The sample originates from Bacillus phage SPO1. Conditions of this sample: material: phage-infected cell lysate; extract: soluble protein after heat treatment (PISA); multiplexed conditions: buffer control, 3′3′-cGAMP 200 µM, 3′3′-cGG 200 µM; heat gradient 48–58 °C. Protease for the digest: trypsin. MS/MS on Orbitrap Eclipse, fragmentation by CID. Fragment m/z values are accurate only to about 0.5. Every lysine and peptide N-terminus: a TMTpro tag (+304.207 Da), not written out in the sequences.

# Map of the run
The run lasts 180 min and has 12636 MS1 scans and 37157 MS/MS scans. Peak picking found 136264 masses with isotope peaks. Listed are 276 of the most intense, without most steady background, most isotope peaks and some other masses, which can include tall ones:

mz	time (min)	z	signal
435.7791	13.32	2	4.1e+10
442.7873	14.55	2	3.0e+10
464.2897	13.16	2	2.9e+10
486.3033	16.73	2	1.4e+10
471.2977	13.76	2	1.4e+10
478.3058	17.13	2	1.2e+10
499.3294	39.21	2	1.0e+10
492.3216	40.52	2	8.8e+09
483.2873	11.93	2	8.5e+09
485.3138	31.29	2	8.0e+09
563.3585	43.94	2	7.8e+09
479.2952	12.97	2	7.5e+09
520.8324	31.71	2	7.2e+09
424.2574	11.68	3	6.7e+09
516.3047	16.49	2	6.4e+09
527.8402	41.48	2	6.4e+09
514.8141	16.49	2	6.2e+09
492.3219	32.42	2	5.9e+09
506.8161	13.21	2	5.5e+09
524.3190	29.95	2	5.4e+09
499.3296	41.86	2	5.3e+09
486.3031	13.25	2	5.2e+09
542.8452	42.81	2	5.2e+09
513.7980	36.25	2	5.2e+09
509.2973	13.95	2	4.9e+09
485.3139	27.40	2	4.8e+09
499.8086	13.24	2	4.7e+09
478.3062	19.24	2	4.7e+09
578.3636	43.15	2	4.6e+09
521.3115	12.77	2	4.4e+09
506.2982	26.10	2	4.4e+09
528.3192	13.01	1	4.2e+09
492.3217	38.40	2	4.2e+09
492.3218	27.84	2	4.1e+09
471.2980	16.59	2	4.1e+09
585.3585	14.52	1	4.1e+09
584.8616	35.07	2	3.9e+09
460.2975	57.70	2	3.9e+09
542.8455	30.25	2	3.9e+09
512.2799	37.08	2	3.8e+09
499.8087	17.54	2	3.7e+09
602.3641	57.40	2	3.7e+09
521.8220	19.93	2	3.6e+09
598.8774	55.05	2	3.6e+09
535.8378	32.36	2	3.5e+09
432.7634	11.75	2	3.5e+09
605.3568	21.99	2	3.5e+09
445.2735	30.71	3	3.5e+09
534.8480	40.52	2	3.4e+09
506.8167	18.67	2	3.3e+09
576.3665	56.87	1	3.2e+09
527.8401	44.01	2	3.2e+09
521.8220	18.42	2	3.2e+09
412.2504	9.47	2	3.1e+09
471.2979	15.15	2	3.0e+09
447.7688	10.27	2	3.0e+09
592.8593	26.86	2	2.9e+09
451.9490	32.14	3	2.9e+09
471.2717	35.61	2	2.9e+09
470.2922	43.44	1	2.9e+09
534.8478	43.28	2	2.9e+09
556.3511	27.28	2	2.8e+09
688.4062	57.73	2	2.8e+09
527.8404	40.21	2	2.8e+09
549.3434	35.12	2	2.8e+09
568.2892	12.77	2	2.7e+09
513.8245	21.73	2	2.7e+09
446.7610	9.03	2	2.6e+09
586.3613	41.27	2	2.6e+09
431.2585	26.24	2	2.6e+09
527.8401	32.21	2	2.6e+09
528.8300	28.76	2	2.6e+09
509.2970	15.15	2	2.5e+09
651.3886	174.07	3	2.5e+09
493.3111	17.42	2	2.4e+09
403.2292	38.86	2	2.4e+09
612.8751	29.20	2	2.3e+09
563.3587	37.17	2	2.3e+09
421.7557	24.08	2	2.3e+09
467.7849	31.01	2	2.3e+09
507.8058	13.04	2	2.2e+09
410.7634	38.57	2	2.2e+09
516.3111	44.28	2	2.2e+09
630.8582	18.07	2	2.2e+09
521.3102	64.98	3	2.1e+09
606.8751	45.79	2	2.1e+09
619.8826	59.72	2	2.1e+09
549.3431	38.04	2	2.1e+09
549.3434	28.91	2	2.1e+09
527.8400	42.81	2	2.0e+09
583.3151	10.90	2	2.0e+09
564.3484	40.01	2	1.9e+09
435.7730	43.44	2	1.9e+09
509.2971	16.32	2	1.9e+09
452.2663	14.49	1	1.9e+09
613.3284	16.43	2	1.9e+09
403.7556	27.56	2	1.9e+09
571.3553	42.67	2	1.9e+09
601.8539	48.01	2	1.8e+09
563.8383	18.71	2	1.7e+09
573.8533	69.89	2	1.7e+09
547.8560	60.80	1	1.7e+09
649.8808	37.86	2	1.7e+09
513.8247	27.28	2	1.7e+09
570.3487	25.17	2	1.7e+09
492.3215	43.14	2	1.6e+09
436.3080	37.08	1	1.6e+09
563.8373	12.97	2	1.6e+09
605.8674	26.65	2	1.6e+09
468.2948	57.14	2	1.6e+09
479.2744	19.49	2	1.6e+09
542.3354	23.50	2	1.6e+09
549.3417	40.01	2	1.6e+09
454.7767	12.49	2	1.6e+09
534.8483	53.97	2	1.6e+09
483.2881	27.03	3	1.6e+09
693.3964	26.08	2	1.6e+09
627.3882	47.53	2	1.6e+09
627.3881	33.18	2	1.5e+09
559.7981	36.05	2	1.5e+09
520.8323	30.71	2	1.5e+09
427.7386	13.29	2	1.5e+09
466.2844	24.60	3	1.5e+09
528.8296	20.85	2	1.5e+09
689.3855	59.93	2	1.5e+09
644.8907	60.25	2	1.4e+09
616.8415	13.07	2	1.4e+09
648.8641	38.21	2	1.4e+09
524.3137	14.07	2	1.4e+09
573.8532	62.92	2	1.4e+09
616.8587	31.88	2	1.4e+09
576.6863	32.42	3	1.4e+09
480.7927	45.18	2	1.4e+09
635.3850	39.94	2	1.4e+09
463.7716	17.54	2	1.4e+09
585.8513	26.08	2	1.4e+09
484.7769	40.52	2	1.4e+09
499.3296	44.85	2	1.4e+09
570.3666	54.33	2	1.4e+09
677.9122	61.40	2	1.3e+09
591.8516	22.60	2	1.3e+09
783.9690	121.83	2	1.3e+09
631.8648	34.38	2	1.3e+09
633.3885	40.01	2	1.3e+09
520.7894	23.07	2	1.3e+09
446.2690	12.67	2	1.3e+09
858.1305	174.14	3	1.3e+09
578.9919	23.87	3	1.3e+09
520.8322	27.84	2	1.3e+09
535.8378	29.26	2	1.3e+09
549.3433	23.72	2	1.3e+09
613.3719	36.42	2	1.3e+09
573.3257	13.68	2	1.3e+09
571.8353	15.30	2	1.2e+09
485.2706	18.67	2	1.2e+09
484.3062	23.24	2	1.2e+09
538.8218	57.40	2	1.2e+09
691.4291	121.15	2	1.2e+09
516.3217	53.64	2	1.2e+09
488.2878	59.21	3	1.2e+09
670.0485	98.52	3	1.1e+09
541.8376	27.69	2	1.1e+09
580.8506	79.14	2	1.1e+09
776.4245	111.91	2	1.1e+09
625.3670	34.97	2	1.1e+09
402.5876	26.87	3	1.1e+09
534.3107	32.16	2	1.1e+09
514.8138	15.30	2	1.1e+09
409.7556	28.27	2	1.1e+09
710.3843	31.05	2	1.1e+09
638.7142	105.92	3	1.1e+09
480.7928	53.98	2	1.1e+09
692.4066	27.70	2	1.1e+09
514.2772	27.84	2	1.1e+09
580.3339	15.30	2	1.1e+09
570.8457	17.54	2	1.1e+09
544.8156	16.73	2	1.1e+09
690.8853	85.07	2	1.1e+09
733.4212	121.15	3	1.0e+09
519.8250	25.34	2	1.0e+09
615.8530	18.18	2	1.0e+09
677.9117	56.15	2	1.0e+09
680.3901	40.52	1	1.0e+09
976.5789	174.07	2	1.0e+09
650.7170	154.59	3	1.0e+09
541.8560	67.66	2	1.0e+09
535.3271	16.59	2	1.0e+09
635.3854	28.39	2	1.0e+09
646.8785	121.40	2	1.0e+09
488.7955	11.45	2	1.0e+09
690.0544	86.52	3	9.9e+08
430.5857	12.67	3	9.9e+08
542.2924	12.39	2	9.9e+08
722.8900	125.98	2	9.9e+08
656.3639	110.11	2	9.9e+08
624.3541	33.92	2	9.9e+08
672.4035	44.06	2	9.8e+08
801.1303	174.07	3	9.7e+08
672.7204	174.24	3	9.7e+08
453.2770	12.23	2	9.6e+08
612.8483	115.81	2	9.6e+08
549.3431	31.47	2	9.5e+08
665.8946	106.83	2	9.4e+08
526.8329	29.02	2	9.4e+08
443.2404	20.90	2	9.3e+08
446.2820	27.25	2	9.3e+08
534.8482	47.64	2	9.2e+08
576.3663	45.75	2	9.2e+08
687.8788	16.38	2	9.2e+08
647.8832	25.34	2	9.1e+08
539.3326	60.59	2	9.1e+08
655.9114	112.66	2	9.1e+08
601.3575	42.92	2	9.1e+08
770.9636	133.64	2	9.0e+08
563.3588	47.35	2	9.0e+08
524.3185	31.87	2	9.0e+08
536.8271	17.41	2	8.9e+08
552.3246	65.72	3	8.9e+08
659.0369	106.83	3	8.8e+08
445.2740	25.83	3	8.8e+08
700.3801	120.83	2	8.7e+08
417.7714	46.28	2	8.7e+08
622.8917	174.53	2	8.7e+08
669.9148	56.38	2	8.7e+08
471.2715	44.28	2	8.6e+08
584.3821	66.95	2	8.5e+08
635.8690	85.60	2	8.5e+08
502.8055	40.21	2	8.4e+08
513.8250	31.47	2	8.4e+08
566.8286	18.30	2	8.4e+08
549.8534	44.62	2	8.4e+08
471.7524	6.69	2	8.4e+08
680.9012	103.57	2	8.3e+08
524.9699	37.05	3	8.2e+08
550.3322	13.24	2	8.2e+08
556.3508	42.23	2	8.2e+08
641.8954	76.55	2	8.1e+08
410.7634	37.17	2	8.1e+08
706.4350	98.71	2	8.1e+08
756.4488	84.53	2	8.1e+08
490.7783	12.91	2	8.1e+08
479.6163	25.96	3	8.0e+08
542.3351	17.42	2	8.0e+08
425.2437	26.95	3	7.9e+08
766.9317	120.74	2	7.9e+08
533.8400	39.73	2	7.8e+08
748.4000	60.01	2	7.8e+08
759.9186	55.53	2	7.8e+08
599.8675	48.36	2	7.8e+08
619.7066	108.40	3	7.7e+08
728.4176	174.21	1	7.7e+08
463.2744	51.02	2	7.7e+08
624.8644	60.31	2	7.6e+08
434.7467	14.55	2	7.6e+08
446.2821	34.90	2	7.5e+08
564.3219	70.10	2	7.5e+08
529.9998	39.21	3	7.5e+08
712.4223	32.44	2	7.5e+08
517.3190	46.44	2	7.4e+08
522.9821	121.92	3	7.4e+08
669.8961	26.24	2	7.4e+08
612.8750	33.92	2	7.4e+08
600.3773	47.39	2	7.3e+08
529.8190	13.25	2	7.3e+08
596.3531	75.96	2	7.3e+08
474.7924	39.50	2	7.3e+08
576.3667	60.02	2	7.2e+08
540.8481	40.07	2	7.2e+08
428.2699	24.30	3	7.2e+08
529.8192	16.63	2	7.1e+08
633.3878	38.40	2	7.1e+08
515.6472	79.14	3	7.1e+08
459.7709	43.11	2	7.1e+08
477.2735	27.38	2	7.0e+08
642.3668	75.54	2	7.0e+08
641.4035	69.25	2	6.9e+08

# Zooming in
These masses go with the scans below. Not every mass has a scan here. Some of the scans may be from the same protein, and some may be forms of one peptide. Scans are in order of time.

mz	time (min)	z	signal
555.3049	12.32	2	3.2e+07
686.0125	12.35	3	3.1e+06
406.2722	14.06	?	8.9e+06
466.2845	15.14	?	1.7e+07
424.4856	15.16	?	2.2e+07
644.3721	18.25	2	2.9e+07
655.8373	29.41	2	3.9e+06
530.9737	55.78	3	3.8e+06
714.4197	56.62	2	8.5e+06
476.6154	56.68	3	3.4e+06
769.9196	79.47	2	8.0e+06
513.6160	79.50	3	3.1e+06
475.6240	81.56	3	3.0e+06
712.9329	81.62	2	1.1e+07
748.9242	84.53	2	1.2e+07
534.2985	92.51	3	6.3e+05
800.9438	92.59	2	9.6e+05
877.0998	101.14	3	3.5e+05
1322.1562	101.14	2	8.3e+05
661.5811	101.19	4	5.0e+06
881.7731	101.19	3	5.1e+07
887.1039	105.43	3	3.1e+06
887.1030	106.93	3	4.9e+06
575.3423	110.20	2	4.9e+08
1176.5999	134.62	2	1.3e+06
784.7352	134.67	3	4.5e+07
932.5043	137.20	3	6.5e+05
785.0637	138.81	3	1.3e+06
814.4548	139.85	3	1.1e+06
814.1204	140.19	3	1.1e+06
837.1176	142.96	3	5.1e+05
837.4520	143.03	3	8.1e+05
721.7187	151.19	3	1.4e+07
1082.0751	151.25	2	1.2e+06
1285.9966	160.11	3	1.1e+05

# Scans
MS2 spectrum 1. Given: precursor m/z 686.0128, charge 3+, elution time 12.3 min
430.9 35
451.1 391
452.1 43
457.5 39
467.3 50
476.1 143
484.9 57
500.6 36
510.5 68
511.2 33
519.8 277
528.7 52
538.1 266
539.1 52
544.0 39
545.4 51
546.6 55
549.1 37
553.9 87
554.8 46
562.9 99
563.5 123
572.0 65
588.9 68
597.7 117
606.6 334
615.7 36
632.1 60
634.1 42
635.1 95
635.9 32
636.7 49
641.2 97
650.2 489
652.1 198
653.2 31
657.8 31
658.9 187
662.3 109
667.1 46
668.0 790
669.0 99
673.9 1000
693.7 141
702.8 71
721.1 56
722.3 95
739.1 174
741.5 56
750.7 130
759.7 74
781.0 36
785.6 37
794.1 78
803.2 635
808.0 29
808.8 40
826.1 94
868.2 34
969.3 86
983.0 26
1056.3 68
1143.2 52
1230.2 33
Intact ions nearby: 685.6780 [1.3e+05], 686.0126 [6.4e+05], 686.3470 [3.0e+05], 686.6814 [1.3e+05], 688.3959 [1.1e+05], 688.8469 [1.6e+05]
Sequence: SSTSNSTSSSSSNSK (99%)
Peak assignments: 451.1: y1, 452.1: y1 isotope, 476.1: b7-H2O²⁺, 500.6: y7²⁺, 519.8: b8-H2O²⁺, 528.7: b8²⁺, 538.1: y2, 539.1: y2 isotope, 544.0: y8²⁺, 606.6: b10-H2O²⁺, 615.7: b10²⁺, 635.1: y3-NH3, 650.2: b11-H2O²⁺, 652.1: y3, 653.2: y3 isotope, 667.1: b4, 693.7: b12-H2O²⁺, 702.8: b12²⁺, 722.3: y4-NH3, 739.1: y4 or y12²⁺, 750.7: b13-H2O²⁺, 759.7: b13²⁺, 803.2: b14²⁺, 826.1: y5, 868.2: b6, 969.3: b7, 1056.3: b8

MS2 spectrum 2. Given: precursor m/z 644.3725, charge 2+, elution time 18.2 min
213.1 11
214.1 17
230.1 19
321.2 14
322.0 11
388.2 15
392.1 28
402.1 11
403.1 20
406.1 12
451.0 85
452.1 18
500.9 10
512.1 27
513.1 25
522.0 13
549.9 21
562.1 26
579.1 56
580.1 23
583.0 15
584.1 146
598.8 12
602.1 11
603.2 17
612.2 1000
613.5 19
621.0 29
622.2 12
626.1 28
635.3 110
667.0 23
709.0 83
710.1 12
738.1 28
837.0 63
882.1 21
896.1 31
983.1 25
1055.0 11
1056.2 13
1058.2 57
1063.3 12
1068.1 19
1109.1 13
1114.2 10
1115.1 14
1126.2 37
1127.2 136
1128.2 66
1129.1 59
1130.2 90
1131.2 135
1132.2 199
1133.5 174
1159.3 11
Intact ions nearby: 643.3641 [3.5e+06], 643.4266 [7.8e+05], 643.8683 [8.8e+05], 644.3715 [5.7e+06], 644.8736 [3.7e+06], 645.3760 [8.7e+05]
Sequence: SGTASEK (45%)
Peak assignments: 392.1: b1, 451.0: y1, 452.1: y1 isotope, 549.9: b3, 562.1: y2-H2O, 621.0: b4, 635.3: parent-H2O²⁺, 667.0: y3, 738.1: y4, 837.0: b6, 896.1: y6

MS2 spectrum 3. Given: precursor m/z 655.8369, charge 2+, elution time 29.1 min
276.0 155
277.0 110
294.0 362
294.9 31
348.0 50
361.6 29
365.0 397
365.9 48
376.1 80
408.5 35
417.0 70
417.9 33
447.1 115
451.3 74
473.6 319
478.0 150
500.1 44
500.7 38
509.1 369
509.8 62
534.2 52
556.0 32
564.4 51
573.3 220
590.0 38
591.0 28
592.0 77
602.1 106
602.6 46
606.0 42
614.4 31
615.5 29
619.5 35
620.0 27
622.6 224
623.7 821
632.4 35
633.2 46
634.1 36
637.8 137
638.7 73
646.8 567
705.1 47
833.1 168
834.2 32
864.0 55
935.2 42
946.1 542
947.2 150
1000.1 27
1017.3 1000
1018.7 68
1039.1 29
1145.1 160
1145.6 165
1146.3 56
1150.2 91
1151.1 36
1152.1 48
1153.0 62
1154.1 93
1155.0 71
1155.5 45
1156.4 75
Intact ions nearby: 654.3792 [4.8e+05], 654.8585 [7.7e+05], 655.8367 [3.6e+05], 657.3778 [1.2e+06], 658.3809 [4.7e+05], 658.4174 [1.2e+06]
Sequence: AASGNQLAQM(ox) (99%)
Peak assignments: 276.0: y2-H2O, 294.0: y2, 365.0: y3, 365.9: y3 isotope, 376.1: b1, 447.1: b2, 478.0: y4, 534.2: b3, 573.3: b4-H2O, 606.0: y5, 646.8: parent-H2O²⁺, 705.1: b5, 833.1: b6, 834.2: b6 isotope, 935.2: y9, 946.1: b7, 947.2: b7 isotope, 1017.3: b8, 1145.6: b9

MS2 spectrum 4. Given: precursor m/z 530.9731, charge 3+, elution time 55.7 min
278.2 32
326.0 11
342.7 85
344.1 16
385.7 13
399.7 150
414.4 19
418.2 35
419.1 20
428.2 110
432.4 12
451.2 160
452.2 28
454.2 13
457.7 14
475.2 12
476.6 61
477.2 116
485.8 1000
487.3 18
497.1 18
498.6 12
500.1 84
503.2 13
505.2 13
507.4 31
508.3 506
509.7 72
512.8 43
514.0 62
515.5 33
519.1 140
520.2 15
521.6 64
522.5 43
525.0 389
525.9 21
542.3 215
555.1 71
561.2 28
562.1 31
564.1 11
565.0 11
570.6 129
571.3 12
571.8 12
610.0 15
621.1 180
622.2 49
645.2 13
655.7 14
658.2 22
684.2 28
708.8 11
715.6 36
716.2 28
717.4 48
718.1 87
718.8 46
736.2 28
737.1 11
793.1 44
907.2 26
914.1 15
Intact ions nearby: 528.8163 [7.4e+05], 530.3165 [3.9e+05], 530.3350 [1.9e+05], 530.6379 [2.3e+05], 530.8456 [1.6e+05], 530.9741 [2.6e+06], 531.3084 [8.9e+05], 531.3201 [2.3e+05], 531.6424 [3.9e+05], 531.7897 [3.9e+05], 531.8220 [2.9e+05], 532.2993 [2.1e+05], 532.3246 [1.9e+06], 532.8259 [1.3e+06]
Sequence: LHENGDLGK (99%)
Peak assignments: 342.7: b3²⁺, 399.7: b4²⁺, 418.2: b1, 428.2: b5²⁺, 451.2: y1, 452.2: y1 isotope, 477.2: b6-NH3²⁺ or b6-H2O²⁺, 485.8: b6²⁺, 508.3: y2, 519.1: y7²⁺, 525.0: parent-H2O³⁺, 542.3: b7²⁺, 555.1: b2, 570.6: b8²⁺, 621.1: y3, 622.2: y3 isotope, 684.2: b3, 736.2: y4, 737.1: y4 isotope, 907.2: y6

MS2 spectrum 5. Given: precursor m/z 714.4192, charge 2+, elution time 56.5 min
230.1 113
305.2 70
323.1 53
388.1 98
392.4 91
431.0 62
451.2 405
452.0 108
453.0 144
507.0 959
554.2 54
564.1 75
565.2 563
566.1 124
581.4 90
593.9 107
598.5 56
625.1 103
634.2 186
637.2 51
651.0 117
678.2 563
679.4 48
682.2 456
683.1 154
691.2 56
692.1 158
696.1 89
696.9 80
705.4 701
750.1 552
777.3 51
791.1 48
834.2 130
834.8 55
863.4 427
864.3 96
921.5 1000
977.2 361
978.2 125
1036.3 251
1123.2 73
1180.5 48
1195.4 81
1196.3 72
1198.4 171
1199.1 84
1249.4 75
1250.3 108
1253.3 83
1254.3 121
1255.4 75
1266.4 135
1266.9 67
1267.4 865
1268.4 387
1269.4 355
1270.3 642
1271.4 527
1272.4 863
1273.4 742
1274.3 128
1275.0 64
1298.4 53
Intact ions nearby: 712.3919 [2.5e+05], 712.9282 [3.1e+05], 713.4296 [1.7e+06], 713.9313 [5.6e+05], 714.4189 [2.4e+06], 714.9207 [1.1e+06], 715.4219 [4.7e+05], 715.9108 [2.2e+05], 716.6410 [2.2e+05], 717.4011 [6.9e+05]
Sequence: SDSGVINK (99%)
Peak assignments: 451.2: y1, 507.0: b2, 565.2: y2, 593.9: b3, 651.0: b4, 678.2: y3, 679.4: y3 isotope, 705.4: parent-H2O²⁺, 750.1: b5, 777.3: y4, 834.2: y5, 863.4: b6, 864.3: b6 isotope, 921.5: y6, 977.2: b7, 978.2: b7 isotope, 1036.3: y7

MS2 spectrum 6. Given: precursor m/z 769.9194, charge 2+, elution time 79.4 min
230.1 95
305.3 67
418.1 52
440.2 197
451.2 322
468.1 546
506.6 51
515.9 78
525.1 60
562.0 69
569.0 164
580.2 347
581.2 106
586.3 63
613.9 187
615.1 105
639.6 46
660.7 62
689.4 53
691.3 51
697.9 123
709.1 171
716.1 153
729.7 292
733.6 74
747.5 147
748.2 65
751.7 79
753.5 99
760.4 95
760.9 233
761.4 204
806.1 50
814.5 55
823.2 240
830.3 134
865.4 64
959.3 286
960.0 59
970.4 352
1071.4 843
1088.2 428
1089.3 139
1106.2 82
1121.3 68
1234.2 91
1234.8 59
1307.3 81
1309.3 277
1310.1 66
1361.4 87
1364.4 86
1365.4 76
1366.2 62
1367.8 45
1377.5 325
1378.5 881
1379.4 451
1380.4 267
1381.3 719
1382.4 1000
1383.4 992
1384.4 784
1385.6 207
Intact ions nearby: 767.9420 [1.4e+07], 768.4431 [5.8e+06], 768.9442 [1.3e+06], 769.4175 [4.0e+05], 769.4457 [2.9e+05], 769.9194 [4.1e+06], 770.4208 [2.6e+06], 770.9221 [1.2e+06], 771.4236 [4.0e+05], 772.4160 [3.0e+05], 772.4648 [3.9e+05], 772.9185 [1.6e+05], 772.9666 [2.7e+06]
Sequence: YTFNEEK (99%)
Peak assignments: 440.2: a1, 451.2: y1, 468.1: b1, 580.2: y2, 581.2: y2 isotope, 691.3: y3-H2O, 709.1: y3, 760.9: parent-H2O²⁺, 823.2: y4, 830.3: b4, 959.3: b5, 970.4: y5, 1071.4: y6, 1088.2: b6, 1089.3: b6 isotope

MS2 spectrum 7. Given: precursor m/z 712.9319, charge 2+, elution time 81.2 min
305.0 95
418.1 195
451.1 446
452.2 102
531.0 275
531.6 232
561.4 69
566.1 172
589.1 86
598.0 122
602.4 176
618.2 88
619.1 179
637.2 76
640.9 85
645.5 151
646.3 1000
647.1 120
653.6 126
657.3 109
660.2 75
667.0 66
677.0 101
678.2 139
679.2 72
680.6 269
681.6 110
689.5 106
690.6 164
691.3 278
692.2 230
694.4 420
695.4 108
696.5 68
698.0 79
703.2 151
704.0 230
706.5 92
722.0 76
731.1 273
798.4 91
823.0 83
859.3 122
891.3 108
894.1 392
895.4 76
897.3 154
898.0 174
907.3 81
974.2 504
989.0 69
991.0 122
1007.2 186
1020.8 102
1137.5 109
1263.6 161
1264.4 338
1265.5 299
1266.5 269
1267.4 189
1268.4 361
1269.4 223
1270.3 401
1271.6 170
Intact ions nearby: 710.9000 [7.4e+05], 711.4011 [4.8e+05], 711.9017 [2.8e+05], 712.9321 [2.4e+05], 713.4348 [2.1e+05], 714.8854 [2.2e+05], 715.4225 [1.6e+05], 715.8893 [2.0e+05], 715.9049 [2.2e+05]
Sequence: LIAEQDK (99%)
Peak assignments: 418.1: b1, 451.1: y1, 452.2: y1 isotope, 531.0: b2, 566.1: y2, 602.4: b3, 694.4: y3, 695.4: y3 isotope, 704.0: parent-H2O²⁺, 731.1: b4, 823.0: y4, 859.3: b5, 894.1: y5, 974.2: b6, 1007.2: y6

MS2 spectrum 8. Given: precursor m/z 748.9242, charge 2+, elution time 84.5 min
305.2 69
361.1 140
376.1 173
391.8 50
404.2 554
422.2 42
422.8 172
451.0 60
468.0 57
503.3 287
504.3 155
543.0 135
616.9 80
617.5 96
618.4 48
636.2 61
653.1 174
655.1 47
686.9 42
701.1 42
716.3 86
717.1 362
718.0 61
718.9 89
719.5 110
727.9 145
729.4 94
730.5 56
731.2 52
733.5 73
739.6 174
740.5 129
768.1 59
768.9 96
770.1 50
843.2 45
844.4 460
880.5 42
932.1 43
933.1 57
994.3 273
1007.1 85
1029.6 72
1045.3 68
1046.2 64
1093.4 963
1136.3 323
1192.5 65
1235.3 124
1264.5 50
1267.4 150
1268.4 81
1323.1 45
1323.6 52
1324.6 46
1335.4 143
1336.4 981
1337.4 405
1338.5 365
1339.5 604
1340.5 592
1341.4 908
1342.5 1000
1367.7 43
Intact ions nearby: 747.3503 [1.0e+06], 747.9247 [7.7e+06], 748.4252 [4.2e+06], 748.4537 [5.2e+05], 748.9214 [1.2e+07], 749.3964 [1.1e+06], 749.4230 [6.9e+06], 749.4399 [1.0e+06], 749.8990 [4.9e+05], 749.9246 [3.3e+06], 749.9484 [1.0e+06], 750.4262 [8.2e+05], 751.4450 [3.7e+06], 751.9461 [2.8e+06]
Sequence: VVNQVYEVSR (99%)
Peak assignments: 361.1: y3, 376.1: a1, 404.2: b1, 503.3: b2, 636.2: y5-NH3, 653.1: y5, 739.6: parent-H2O²⁺, 844.4: b5, 994.3: y8, 1093.4: y9

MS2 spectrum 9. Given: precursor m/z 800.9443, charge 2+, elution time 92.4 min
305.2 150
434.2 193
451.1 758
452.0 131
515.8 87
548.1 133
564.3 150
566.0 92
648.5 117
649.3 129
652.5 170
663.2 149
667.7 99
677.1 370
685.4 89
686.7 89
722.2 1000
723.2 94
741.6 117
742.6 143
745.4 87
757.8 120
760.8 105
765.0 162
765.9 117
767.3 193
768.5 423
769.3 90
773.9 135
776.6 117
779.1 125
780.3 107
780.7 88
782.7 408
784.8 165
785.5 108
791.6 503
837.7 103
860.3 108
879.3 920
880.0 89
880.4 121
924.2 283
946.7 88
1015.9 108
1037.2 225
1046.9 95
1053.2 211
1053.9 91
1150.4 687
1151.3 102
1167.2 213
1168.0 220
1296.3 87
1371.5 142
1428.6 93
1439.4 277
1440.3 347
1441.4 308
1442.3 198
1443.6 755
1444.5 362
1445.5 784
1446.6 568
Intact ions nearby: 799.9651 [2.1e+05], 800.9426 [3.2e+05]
Sequence: EGWSDSAIK (95%)
Peak assignments: 434.2: b1 or y1-NH3, 451.1: y1, 452.0: y1 isotope, 564.3: y2, 649.3: a3, 677.1: b3, 722.2: y4, 723.2: y4 isotope, 791.6: parent-H2O²⁺, 879.3: b5, 924.2: y6, 1037.2: b7, 1150.4: b8, 1151.3: b8 isotope

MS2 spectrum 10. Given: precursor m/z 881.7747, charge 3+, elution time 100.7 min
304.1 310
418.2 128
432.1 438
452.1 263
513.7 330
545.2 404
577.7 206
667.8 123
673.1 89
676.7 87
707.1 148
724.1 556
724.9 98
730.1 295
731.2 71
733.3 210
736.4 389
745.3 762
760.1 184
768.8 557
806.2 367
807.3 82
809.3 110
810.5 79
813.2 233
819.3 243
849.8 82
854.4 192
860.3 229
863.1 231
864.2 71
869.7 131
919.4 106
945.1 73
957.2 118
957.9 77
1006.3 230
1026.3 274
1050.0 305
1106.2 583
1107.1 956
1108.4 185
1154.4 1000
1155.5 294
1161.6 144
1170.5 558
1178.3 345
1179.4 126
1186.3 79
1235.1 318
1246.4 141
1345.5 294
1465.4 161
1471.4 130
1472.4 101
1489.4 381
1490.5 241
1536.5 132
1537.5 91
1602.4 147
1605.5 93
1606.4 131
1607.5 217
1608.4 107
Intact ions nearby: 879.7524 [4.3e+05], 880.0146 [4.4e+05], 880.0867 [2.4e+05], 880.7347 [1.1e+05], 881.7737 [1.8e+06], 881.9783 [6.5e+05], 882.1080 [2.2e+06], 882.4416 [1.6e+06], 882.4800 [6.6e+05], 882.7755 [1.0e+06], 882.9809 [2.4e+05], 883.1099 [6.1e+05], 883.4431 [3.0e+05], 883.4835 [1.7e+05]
Sequence: M(ox)PSAVGYQPTLATEM(ox)GQLQER (99%)
Peak assignments: 304.1: y2, 432.1: y3, 452.1: b1, 513.7: b7²⁺, 545.2: y4, 577.7: b8²⁺, 667.8: b10-H2O²⁺, 673.1: y5, 676.7: b10²⁺, 707.1: b4, 724.1: b11-H2O²⁺, 730.1: y6, 731.2: y6 isotope, 733.3: b11²⁺, 745.3: y13²⁺, 768.8: b12²⁺, 806.2: b5, 807.3: b5 isotope, 809.3: y14²⁺, 810.5: b13-H2O²⁺, 819.3: b13²⁺, 863.1: b6, 864.2: b6 isotope, 919.4: y16²⁺, 957.2: b15²⁺, 1006.3: y8, 1026.3: b7, 1050.0: b17²⁺, 1106.2: b18²⁺, 1154.4: b8, 1155.5: b8 isotope, 1161.6: b19-H2O²⁺, 1170.5: b19²⁺, 1178.3: y10, 1179.4: y10 isotope, 1235.1: b20²⁺, 1465.4: b11, 1489.4: y13, 1490.5: y13 isotope, 1536.5: b12, 1537.5: b12 isotope

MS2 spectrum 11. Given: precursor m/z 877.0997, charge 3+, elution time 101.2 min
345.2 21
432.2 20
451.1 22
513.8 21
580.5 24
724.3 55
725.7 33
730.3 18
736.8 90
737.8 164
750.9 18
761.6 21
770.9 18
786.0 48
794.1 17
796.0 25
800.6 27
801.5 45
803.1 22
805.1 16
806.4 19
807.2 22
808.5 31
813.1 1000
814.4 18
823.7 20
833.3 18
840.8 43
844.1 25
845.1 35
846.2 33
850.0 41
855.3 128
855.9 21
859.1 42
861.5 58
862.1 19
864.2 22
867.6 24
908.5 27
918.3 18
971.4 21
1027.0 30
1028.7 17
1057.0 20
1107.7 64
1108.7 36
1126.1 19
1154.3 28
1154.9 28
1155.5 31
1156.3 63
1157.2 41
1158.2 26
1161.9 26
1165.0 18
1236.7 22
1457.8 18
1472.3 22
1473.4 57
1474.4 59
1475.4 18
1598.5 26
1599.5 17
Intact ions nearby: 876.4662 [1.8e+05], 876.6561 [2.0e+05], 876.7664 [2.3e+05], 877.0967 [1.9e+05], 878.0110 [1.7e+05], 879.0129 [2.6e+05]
Sequence: no confident match

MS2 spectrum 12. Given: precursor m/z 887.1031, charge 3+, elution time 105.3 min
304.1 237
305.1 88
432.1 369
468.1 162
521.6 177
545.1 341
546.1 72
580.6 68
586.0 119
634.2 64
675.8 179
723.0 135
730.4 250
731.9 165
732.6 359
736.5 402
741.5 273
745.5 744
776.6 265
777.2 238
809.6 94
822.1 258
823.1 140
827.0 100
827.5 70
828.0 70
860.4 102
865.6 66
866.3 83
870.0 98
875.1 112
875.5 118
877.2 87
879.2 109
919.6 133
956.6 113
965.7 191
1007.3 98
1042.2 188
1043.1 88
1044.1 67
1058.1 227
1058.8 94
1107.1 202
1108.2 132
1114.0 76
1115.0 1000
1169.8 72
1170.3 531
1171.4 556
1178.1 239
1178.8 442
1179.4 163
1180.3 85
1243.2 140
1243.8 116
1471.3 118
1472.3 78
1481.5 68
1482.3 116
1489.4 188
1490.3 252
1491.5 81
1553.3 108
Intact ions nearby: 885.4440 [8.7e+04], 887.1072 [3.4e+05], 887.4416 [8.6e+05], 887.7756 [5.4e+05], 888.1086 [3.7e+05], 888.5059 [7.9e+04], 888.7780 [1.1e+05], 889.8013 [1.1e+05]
Against scan 10, this peptide measures about 15.99 Da heavier. Recurring here: scan 10's y2, y3, y4, y13, y13²⁺, y14²⁺ and y16²⁺. Shifted by that mass: scan 10's b1 to 468.1, b4 to 723.0, b5 to 822.1, b6 to 879.2, b7 to 1042.2.
Sequence: M(diox)PSAVGYQPTLATEM(ox)GQLQER (85%)
Peak assignments: 304.1: y2, 432.1: y3, 468.1: b1, 545.1: y4, 546.1: y4 isotope, 580.6: y10-H2O²⁺, 675.8: b10-H2O²⁺, 723.0: b4, 741.5: b11²⁺, 745.5: y13²⁺, 776.6: b12²⁺, 809.6: y14²⁺, 822.1: b5, 823.1: b5 isotope, 827.5: b13²⁺, 877.2: y7, 879.2: b6, 919.6: y16²⁺, 965.7: b15²⁺, 1042.2: b7, 1043.1: b7 isotope, 1058.1: b17²⁺, 1107.1: y9, 1108.2: y9 isotope, 1115.0: b18²⁺, 1170.3: b8, 1178.8: b19²⁺, 1243.2: b20²⁺, 1481.5: b11, 1489.4: y13

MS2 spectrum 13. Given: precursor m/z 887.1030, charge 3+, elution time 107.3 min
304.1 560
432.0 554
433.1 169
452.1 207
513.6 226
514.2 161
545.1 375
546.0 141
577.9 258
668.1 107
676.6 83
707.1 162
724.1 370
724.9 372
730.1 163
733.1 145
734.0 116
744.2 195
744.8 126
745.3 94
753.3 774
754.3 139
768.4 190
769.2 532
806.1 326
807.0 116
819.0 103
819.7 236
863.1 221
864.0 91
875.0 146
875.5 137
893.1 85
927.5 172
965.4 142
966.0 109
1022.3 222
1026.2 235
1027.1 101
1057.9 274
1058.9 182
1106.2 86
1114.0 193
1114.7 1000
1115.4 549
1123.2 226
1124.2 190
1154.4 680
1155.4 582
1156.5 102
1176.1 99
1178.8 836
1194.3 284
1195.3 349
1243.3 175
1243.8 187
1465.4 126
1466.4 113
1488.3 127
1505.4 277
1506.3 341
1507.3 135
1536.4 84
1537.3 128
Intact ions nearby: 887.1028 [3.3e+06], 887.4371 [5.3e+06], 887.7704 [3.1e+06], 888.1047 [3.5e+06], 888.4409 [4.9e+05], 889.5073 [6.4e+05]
The same precursor as scan 12, but 2 min later. A modification may sit on another residue here, which would move the fragments between the two sites. Shared peaks include that scan's b15²⁺, b17²⁺, b18²⁺, b19²⁺, b20²⁺, y2, y3 and y4.
Sequence: M(ox)PSAVGYQPTLATEM(diox)GQLQER (90%)
Peak assignments: 304.1: y2, 432.0: y3, 433.1: y3 isotope, 452.1: b1, 545.1: y4, 546.0: y4 isotope, 676.6: b10²⁺, 707.1: b4, 724.1: b11-H2O²⁺, 730.1: y6, 733.1: b11²⁺, 753.3: y13²⁺, 769.2: b12²⁺, 806.1: b5, 807.0: b5 isotope, 863.1: b6, 864.0: b6 isotope, 893.1: y7, 927.5: y16²⁺, 965.4: b15²⁺, 1022.3: y8, 1026.2: b7, 1027.1: b7 isotope, 1057.9: b17²⁺, 1106.2: y9-NH3, 1114.7: b18²⁺, 1123.2: y9, 1124.2: y9 isotope, 1154.4: b8, 1155.4: b8 isotope, 1178.8: b19²⁺, 1194.3: y10, 1243.3: b20²⁺, 1465.4: b11, 1466.4: b11 isotope, 1505.4: y13, 1536.4: b12

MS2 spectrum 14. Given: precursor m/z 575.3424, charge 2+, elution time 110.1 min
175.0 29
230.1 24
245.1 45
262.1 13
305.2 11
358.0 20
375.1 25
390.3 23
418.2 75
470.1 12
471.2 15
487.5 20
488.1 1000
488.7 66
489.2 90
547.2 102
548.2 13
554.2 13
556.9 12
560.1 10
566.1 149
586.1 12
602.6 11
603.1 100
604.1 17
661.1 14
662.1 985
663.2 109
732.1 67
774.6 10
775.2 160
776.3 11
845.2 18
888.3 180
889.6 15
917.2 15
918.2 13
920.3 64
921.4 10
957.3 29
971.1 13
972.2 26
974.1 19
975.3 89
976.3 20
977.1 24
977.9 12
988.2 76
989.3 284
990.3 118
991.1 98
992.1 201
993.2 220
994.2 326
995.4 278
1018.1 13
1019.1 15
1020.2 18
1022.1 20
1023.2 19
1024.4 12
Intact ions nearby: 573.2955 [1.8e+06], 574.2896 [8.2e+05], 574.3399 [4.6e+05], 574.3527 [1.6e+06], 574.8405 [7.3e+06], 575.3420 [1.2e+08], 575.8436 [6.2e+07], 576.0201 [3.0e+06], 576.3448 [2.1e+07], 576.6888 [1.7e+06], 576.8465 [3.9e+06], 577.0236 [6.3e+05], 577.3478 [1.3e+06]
Sequence: LEDIISR (99%)
Peak assignments: 175.0: y1, 375.1: y3, 418.2: b1, 488.1: y4, 547.2: b2, 548.2: b2 isotope, 566.1: parent-H2O²⁺, 603.1: y5, 604.1: y5 isotope, 662.1: b3, 663.2: b3 isotope, 732.1: y6, 775.2: b4, 776.3: b4 isotope, 888.3: b5, 957.3: b6-H2O, 975.3: b6, 976.3: b6 isotope

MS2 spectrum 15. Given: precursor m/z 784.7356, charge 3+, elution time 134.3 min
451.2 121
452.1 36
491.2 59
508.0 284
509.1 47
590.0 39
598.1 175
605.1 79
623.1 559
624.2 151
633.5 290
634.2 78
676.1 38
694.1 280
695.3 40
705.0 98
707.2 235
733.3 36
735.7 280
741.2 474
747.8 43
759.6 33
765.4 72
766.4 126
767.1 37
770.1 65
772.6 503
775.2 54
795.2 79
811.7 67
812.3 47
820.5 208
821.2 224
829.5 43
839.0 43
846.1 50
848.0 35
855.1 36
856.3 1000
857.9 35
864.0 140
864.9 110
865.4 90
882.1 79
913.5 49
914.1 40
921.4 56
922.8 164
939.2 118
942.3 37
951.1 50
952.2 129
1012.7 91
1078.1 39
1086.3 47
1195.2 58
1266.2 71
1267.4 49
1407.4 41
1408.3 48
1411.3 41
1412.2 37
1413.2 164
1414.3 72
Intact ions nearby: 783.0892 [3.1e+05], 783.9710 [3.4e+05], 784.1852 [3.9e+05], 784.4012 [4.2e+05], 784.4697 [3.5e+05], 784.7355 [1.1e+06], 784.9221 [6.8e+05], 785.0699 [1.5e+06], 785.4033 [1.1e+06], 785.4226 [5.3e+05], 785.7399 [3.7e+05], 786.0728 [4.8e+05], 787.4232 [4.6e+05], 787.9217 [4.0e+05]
Sequence: SNGFELNEAFGSTADGK (99%)
Peak assignments: 451.2: y1, 452.1: y1 isotope, 508.0: y2, 509.1: y2 isotope, 598.1: b8²⁺, 605.1: y3-H2O, 623.1: y3, 624.2: y3 isotope, 633.5: b9²⁺, 676.1: y4-H2O, 694.1: y4, 695.3: y4 isotope, 707.2: b10²⁺, 735.7: b11²⁺, 795.2: y5, 839.0: b5, 856.3: b14-H2O²⁺, 864.0: y6-H2O, 865.4: b14²⁺, 882.1: y6, 922.8: b15²⁺, 939.2: y7, 952.2: b6, 1086.3: y8, 1195.2: b8, 1266.2: b9, 1413.2: b10, 1414.3: b10 isotope

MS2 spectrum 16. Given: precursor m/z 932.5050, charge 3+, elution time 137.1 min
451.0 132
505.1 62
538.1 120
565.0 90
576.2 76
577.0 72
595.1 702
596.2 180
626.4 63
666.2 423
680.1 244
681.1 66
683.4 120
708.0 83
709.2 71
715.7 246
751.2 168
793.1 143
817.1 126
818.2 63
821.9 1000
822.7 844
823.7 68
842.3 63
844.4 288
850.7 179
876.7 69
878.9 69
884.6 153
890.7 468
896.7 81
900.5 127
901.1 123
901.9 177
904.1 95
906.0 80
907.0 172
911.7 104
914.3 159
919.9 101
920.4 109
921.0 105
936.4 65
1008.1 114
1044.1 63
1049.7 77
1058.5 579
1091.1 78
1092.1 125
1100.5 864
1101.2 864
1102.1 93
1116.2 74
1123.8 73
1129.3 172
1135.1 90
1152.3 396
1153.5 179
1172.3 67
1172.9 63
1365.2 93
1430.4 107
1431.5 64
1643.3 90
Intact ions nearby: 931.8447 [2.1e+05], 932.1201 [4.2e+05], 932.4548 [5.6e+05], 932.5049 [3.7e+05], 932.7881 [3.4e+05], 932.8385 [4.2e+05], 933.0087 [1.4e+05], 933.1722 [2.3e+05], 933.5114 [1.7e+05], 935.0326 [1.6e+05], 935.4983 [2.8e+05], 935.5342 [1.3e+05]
Sequence: DIANVSGEQIVNVGSTNIDNK (99%)
Peak assignments: 451.0: y1, 505.1: a2, 565.0: y2, 666.2: b10²⁺, 680.1: y3, 681.1: y3 isotope, 683.4: y10²⁺, 715.7: b11²⁺, 793.1: y4, 817.1: b5, 818.2: b5 isotope, 850.7: b14²⁺, 904.1: b6, 907.0: y5, 1008.1: y6, 1058.5: b18²⁺, 1152.3: y8, 1153.5: y8 isotope, 1172.9: b20²⁺, 1430.4: b11, 1431.5: b11 isotope

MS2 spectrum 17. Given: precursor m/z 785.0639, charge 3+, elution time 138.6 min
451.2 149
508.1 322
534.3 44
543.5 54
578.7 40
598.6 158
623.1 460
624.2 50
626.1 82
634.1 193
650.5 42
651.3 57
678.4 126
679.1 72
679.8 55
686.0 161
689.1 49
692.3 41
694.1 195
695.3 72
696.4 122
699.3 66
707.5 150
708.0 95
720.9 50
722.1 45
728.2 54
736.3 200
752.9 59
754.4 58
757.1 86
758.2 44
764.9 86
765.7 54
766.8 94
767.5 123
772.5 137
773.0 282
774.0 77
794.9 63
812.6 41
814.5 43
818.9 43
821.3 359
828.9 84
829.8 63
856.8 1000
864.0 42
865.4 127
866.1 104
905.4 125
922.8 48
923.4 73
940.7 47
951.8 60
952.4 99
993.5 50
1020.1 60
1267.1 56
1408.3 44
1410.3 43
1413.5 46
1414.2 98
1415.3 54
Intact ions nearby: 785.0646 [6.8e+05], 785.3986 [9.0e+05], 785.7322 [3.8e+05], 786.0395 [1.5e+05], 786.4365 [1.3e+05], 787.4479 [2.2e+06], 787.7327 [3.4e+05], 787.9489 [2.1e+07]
Against scan 15, this peptide measures about 0.98 Da heavier. The peaks in common include scan 15's b8²⁺, b10²⁺, y1, y2, y3 and y4.
Sequence: SN(deam)GFELNEAFGSTADGK (55%); else SNGFELN(deam)EAFGSTADGK (35%)
Peak assignments (best match): 451.2: y1, 508.1: y2, 543.5: y8²⁺, 598.6: b8²⁺, 623.1: y3, 624.2: y3 isotope, 634.1: b9²⁺, 694.1: y4, 695.3: y4 isotope, 707.5: b10²⁺, 736.3: b11²⁺, 757.1: y12²⁺, 821.3: b13-H2O²⁺, 856.8: b14-H2O²⁺, 866.1: b14²⁺, 923.4: b15²⁺, 952.4: b16²⁺, 1414.2: b10, 1415.3: b10 isotope

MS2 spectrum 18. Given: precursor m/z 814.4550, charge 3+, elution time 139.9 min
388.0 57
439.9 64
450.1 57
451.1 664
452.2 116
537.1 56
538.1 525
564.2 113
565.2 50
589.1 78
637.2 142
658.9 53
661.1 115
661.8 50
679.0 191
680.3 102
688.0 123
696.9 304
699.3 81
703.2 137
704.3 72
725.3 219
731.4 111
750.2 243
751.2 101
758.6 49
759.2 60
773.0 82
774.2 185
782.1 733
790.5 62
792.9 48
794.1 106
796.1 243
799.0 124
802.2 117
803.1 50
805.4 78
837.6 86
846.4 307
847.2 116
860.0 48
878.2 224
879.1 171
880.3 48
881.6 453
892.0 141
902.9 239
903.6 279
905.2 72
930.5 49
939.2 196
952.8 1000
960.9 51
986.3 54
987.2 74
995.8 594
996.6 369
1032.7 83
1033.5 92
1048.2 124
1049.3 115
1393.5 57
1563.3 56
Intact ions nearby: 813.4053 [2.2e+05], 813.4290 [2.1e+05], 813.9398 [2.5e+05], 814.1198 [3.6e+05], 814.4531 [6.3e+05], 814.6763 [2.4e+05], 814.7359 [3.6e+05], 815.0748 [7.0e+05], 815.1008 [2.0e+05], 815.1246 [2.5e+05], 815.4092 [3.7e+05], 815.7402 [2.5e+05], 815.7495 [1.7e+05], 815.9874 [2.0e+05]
Sequence: ALTIAGSDSSGGAGIQADLK as its M+1 isotope (99%)
Peak assignments: 451.1: y1, 452.2: y1 isotope, 564.2: y2, 565.2: y2 isotope, 679.0: y3, 696.9: b13²⁺, 703.2: b4, 725.3: b14²⁺, 750.2: y4, 751.2: y4 isotope, 774.2: b5, 782.1: b15²⁺, 796.1: y14-H2O²⁺, 805.4: y14²⁺, 846.4: b16²⁺, 878.2: y5, 881.6: b17²⁺, 939.2: b18²⁺, 986.3: b19-H2O²⁺, 995.8: b19²⁺, 1032.7: y19²⁺, 1048.2: y7

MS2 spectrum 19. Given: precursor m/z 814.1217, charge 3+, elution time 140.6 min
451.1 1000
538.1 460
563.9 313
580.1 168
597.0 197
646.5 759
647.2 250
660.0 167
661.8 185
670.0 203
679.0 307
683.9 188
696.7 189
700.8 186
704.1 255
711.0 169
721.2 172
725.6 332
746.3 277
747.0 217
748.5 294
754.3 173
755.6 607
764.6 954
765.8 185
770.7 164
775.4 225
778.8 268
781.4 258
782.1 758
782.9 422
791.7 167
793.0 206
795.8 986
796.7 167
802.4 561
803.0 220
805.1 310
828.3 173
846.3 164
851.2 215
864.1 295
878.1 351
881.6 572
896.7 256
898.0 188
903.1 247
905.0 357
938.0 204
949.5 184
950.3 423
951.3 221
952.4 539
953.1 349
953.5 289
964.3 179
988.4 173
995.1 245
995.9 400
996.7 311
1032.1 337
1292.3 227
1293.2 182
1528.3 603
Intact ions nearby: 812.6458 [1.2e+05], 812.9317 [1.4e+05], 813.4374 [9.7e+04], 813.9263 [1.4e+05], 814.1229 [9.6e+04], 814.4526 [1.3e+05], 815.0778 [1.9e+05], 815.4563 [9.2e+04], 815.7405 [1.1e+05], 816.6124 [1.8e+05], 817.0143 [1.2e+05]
Sequence: ALTIAGSDSSGGAGIQADLK (90%)
Peak assignments: 451.1: y1, 563.9: y2, 679.0: y3, 696.7: b13²⁺, 704.1: y12²⁺, 725.6: b14²⁺, 782.1: b15²⁺, 805.1: y14²⁺, 878.1: y5, 881.6: b17²⁺, 995.9: b19²⁺

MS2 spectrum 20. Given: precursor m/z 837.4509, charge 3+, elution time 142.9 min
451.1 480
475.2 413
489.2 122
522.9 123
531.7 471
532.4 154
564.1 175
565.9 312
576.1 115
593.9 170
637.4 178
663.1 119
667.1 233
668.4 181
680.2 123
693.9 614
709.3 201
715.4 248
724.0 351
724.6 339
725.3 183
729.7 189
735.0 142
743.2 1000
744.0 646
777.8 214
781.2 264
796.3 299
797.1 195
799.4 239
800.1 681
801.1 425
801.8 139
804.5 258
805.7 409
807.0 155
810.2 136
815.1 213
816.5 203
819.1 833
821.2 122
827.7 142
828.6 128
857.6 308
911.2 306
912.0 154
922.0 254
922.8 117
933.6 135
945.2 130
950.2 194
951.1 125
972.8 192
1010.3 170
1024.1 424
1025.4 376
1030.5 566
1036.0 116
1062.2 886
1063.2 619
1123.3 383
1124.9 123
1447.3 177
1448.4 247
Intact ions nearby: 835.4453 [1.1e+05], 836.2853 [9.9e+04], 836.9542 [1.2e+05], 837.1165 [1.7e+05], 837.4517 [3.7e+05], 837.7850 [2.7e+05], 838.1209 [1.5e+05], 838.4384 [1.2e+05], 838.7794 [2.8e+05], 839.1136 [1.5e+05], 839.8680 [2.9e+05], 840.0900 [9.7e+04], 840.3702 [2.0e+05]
Sequence: SHEYQIPNLVLDETDK as its M+1 isotope (99%)
Peak assignments: 451.1: y1, 475.2: b5²⁺, 531.7: b6²⁺, 565.9: y2, 637.4: b8²⁺, 667.1: y3, 693.9: b9²⁺, 724.0: y10²⁺, 743.2: b10²⁺, 781.2: y11²⁺, 796.3: y4, 797.1: y4 isotope, 800.1: b11²⁺, 821.2: b4, 857.6: b12²⁺, 911.2: y5, 922.0: b13²⁺, 1024.1: y6, 1062.2: b6, 1063.2: b6 isotope, 1123.3: y7, 1447.3: y10

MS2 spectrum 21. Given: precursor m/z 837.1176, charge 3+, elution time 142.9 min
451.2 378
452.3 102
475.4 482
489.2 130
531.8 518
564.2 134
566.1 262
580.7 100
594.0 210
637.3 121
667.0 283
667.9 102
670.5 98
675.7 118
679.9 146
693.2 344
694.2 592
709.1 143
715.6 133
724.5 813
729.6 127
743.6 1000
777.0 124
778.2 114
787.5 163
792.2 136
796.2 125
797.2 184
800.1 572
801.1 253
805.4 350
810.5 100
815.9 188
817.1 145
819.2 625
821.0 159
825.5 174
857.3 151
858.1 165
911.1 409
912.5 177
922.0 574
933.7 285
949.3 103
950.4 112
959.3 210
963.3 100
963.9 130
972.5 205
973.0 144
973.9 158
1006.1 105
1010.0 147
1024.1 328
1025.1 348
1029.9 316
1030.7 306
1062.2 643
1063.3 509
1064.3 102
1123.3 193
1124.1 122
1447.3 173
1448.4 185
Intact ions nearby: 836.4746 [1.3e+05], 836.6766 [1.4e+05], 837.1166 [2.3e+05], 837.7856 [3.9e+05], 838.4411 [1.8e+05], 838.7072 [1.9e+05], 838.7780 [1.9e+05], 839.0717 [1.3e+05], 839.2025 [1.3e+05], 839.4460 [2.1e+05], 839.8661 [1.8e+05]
Sequence: SHEYQIPNLVLDETDK (99%)
Peak assignments: 451.2: y1, 452.3: y1 isotope, 475.4: b5²⁺, 531.8: b6²⁺, 566.1: y2, 637.3: b8²⁺, 667.0: y3, 667.9: y3 isotope, 675.7: y9²⁺, 694.2: b9²⁺, 724.5: y10²⁺, 743.6: b10²⁺, 796.2: y4, 800.1: b11²⁺, 821.0: b4, 857.3: b12²⁺, 911.1: y5, 922.0: b13²⁺, 949.3: b5, 963.3: b14-H2O²⁺, 972.5: b14²⁺, 1024.1: y6, 1029.9: b15²⁺, 1062.2: b6, 1063.3: b6 isotope, 1123.3: y7, 1124.1: y7 isotope, 1447.3: y10, 1448.4: y10 isotope

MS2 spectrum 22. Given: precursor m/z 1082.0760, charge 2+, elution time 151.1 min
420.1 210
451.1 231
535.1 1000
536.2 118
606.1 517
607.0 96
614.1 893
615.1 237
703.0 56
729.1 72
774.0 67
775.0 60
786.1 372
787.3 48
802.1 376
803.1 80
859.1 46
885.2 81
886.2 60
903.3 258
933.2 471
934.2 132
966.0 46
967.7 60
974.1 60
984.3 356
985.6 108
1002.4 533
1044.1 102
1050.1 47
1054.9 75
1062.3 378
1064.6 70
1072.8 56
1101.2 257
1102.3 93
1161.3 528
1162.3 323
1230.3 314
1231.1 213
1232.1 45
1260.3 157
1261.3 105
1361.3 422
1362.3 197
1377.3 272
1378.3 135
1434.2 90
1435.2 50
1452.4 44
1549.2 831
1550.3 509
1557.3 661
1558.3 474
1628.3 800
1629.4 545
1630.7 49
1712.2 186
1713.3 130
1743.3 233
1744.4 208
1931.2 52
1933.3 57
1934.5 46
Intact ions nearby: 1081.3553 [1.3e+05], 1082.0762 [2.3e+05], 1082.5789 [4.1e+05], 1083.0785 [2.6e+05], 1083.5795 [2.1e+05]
Sequence: DDAPVTVVEFGDYK (99%)
Peak assignments: 420.1: b1, 451.1: y1, 535.1: b2, 536.2: b2 isotope, 606.1: b3, 607.0: b3 isotope, 614.1: y2, 615.1: y2 isotope, 703.0: b4, 729.1: y3, 786.1: y4, 787.3: y4 isotope, 802.1: b5, 803.1: b5 isotope, 885.2: b6-H2O, 903.3: b6, 933.2: y5, 934.2: y5 isotope, 984.3: b7-H2O, 1002.4: b7, 1044.1: y6-H2O, 1062.3: y6, 1072.8: parent-H2O²⁺, 1101.2: b8, 1102.3: b8 isotope, 1161.3: y7, 1162.3: y7 isotope, 1230.3: b9, 1231.1: b9 isotope, 1260.3: y8, 1261.3: y8 isotope, 1361.3: y9, 1362.3: y9 isotope, 1377.3: b10, 1378.3: b10 isotope

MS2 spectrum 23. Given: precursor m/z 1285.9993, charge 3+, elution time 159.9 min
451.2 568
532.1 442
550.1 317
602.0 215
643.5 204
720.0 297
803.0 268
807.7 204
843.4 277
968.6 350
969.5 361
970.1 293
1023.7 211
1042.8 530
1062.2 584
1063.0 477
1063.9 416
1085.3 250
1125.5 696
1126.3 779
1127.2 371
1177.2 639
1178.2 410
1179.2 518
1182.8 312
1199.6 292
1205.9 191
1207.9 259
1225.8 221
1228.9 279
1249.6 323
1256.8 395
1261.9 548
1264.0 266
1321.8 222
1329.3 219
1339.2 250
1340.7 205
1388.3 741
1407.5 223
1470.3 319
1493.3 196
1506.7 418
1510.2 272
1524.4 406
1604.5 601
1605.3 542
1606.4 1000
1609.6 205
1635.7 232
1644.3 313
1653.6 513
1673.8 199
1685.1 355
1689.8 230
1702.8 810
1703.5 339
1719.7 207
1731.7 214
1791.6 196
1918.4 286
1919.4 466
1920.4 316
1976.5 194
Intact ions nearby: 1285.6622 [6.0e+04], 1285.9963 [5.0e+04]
Sequence: no peptide assigned

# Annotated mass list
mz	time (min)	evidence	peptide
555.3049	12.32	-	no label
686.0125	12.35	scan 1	SSTSNSTSSSSSNSK
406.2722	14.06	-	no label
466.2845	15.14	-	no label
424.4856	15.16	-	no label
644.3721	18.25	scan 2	SGTASEK (only a guess)
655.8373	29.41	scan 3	AASGNQLAQM(ox)
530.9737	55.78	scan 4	LHENGDLGK
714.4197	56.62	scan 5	SDSGVINK
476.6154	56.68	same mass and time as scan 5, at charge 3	SDSGVINK
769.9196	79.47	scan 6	YTFNEEK
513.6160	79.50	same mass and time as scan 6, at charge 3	YTFNEEK
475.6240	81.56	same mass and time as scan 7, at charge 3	LIAEQDK
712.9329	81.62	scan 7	LIAEQDK
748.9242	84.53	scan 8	VVNQVYEVSR
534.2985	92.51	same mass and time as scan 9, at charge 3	EGWSDSAIK
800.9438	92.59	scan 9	EGWSDSAIK
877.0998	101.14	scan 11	no label
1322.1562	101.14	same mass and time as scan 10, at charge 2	M(ox)PSAVGYQPTLATEM(ox)GQLQER
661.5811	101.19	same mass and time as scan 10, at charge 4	M(ox)PSAVGYQPTLATEM(ox)GQLQER
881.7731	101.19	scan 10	M(ox)PSAVGYQPTLATEM(ox)GQLQER
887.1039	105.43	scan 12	M(diox)PSAVGYQPTLATEM(ox)GQLQER
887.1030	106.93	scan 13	M(ox)PSAVGYQPTLATEM(diox)GQLQER
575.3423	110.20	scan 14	LEDIISR
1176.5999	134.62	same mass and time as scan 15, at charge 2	SNGFELNEAFGSTADGK
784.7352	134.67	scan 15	SNGFELNEAFGSTADGK
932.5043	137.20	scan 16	DIANVSGEQIVNVGSTNIDNK
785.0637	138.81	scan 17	SN(deam)GFELNEAFGSTADGK (uncertain)
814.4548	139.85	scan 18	ALTIAGSDSSGGAGIQADLK as its M+1 isotope
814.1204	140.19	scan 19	ALTIAGSDSSGGAGIQADLK
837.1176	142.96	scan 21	SHEYQIPNLVLDETDK
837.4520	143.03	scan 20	SHEYQIPNLVLDETDK as its M+1 isotope
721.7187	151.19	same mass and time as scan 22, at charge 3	DDAPVTVVEFGDYK
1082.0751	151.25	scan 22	DDAPVTVVEFGDYK
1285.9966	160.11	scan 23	no label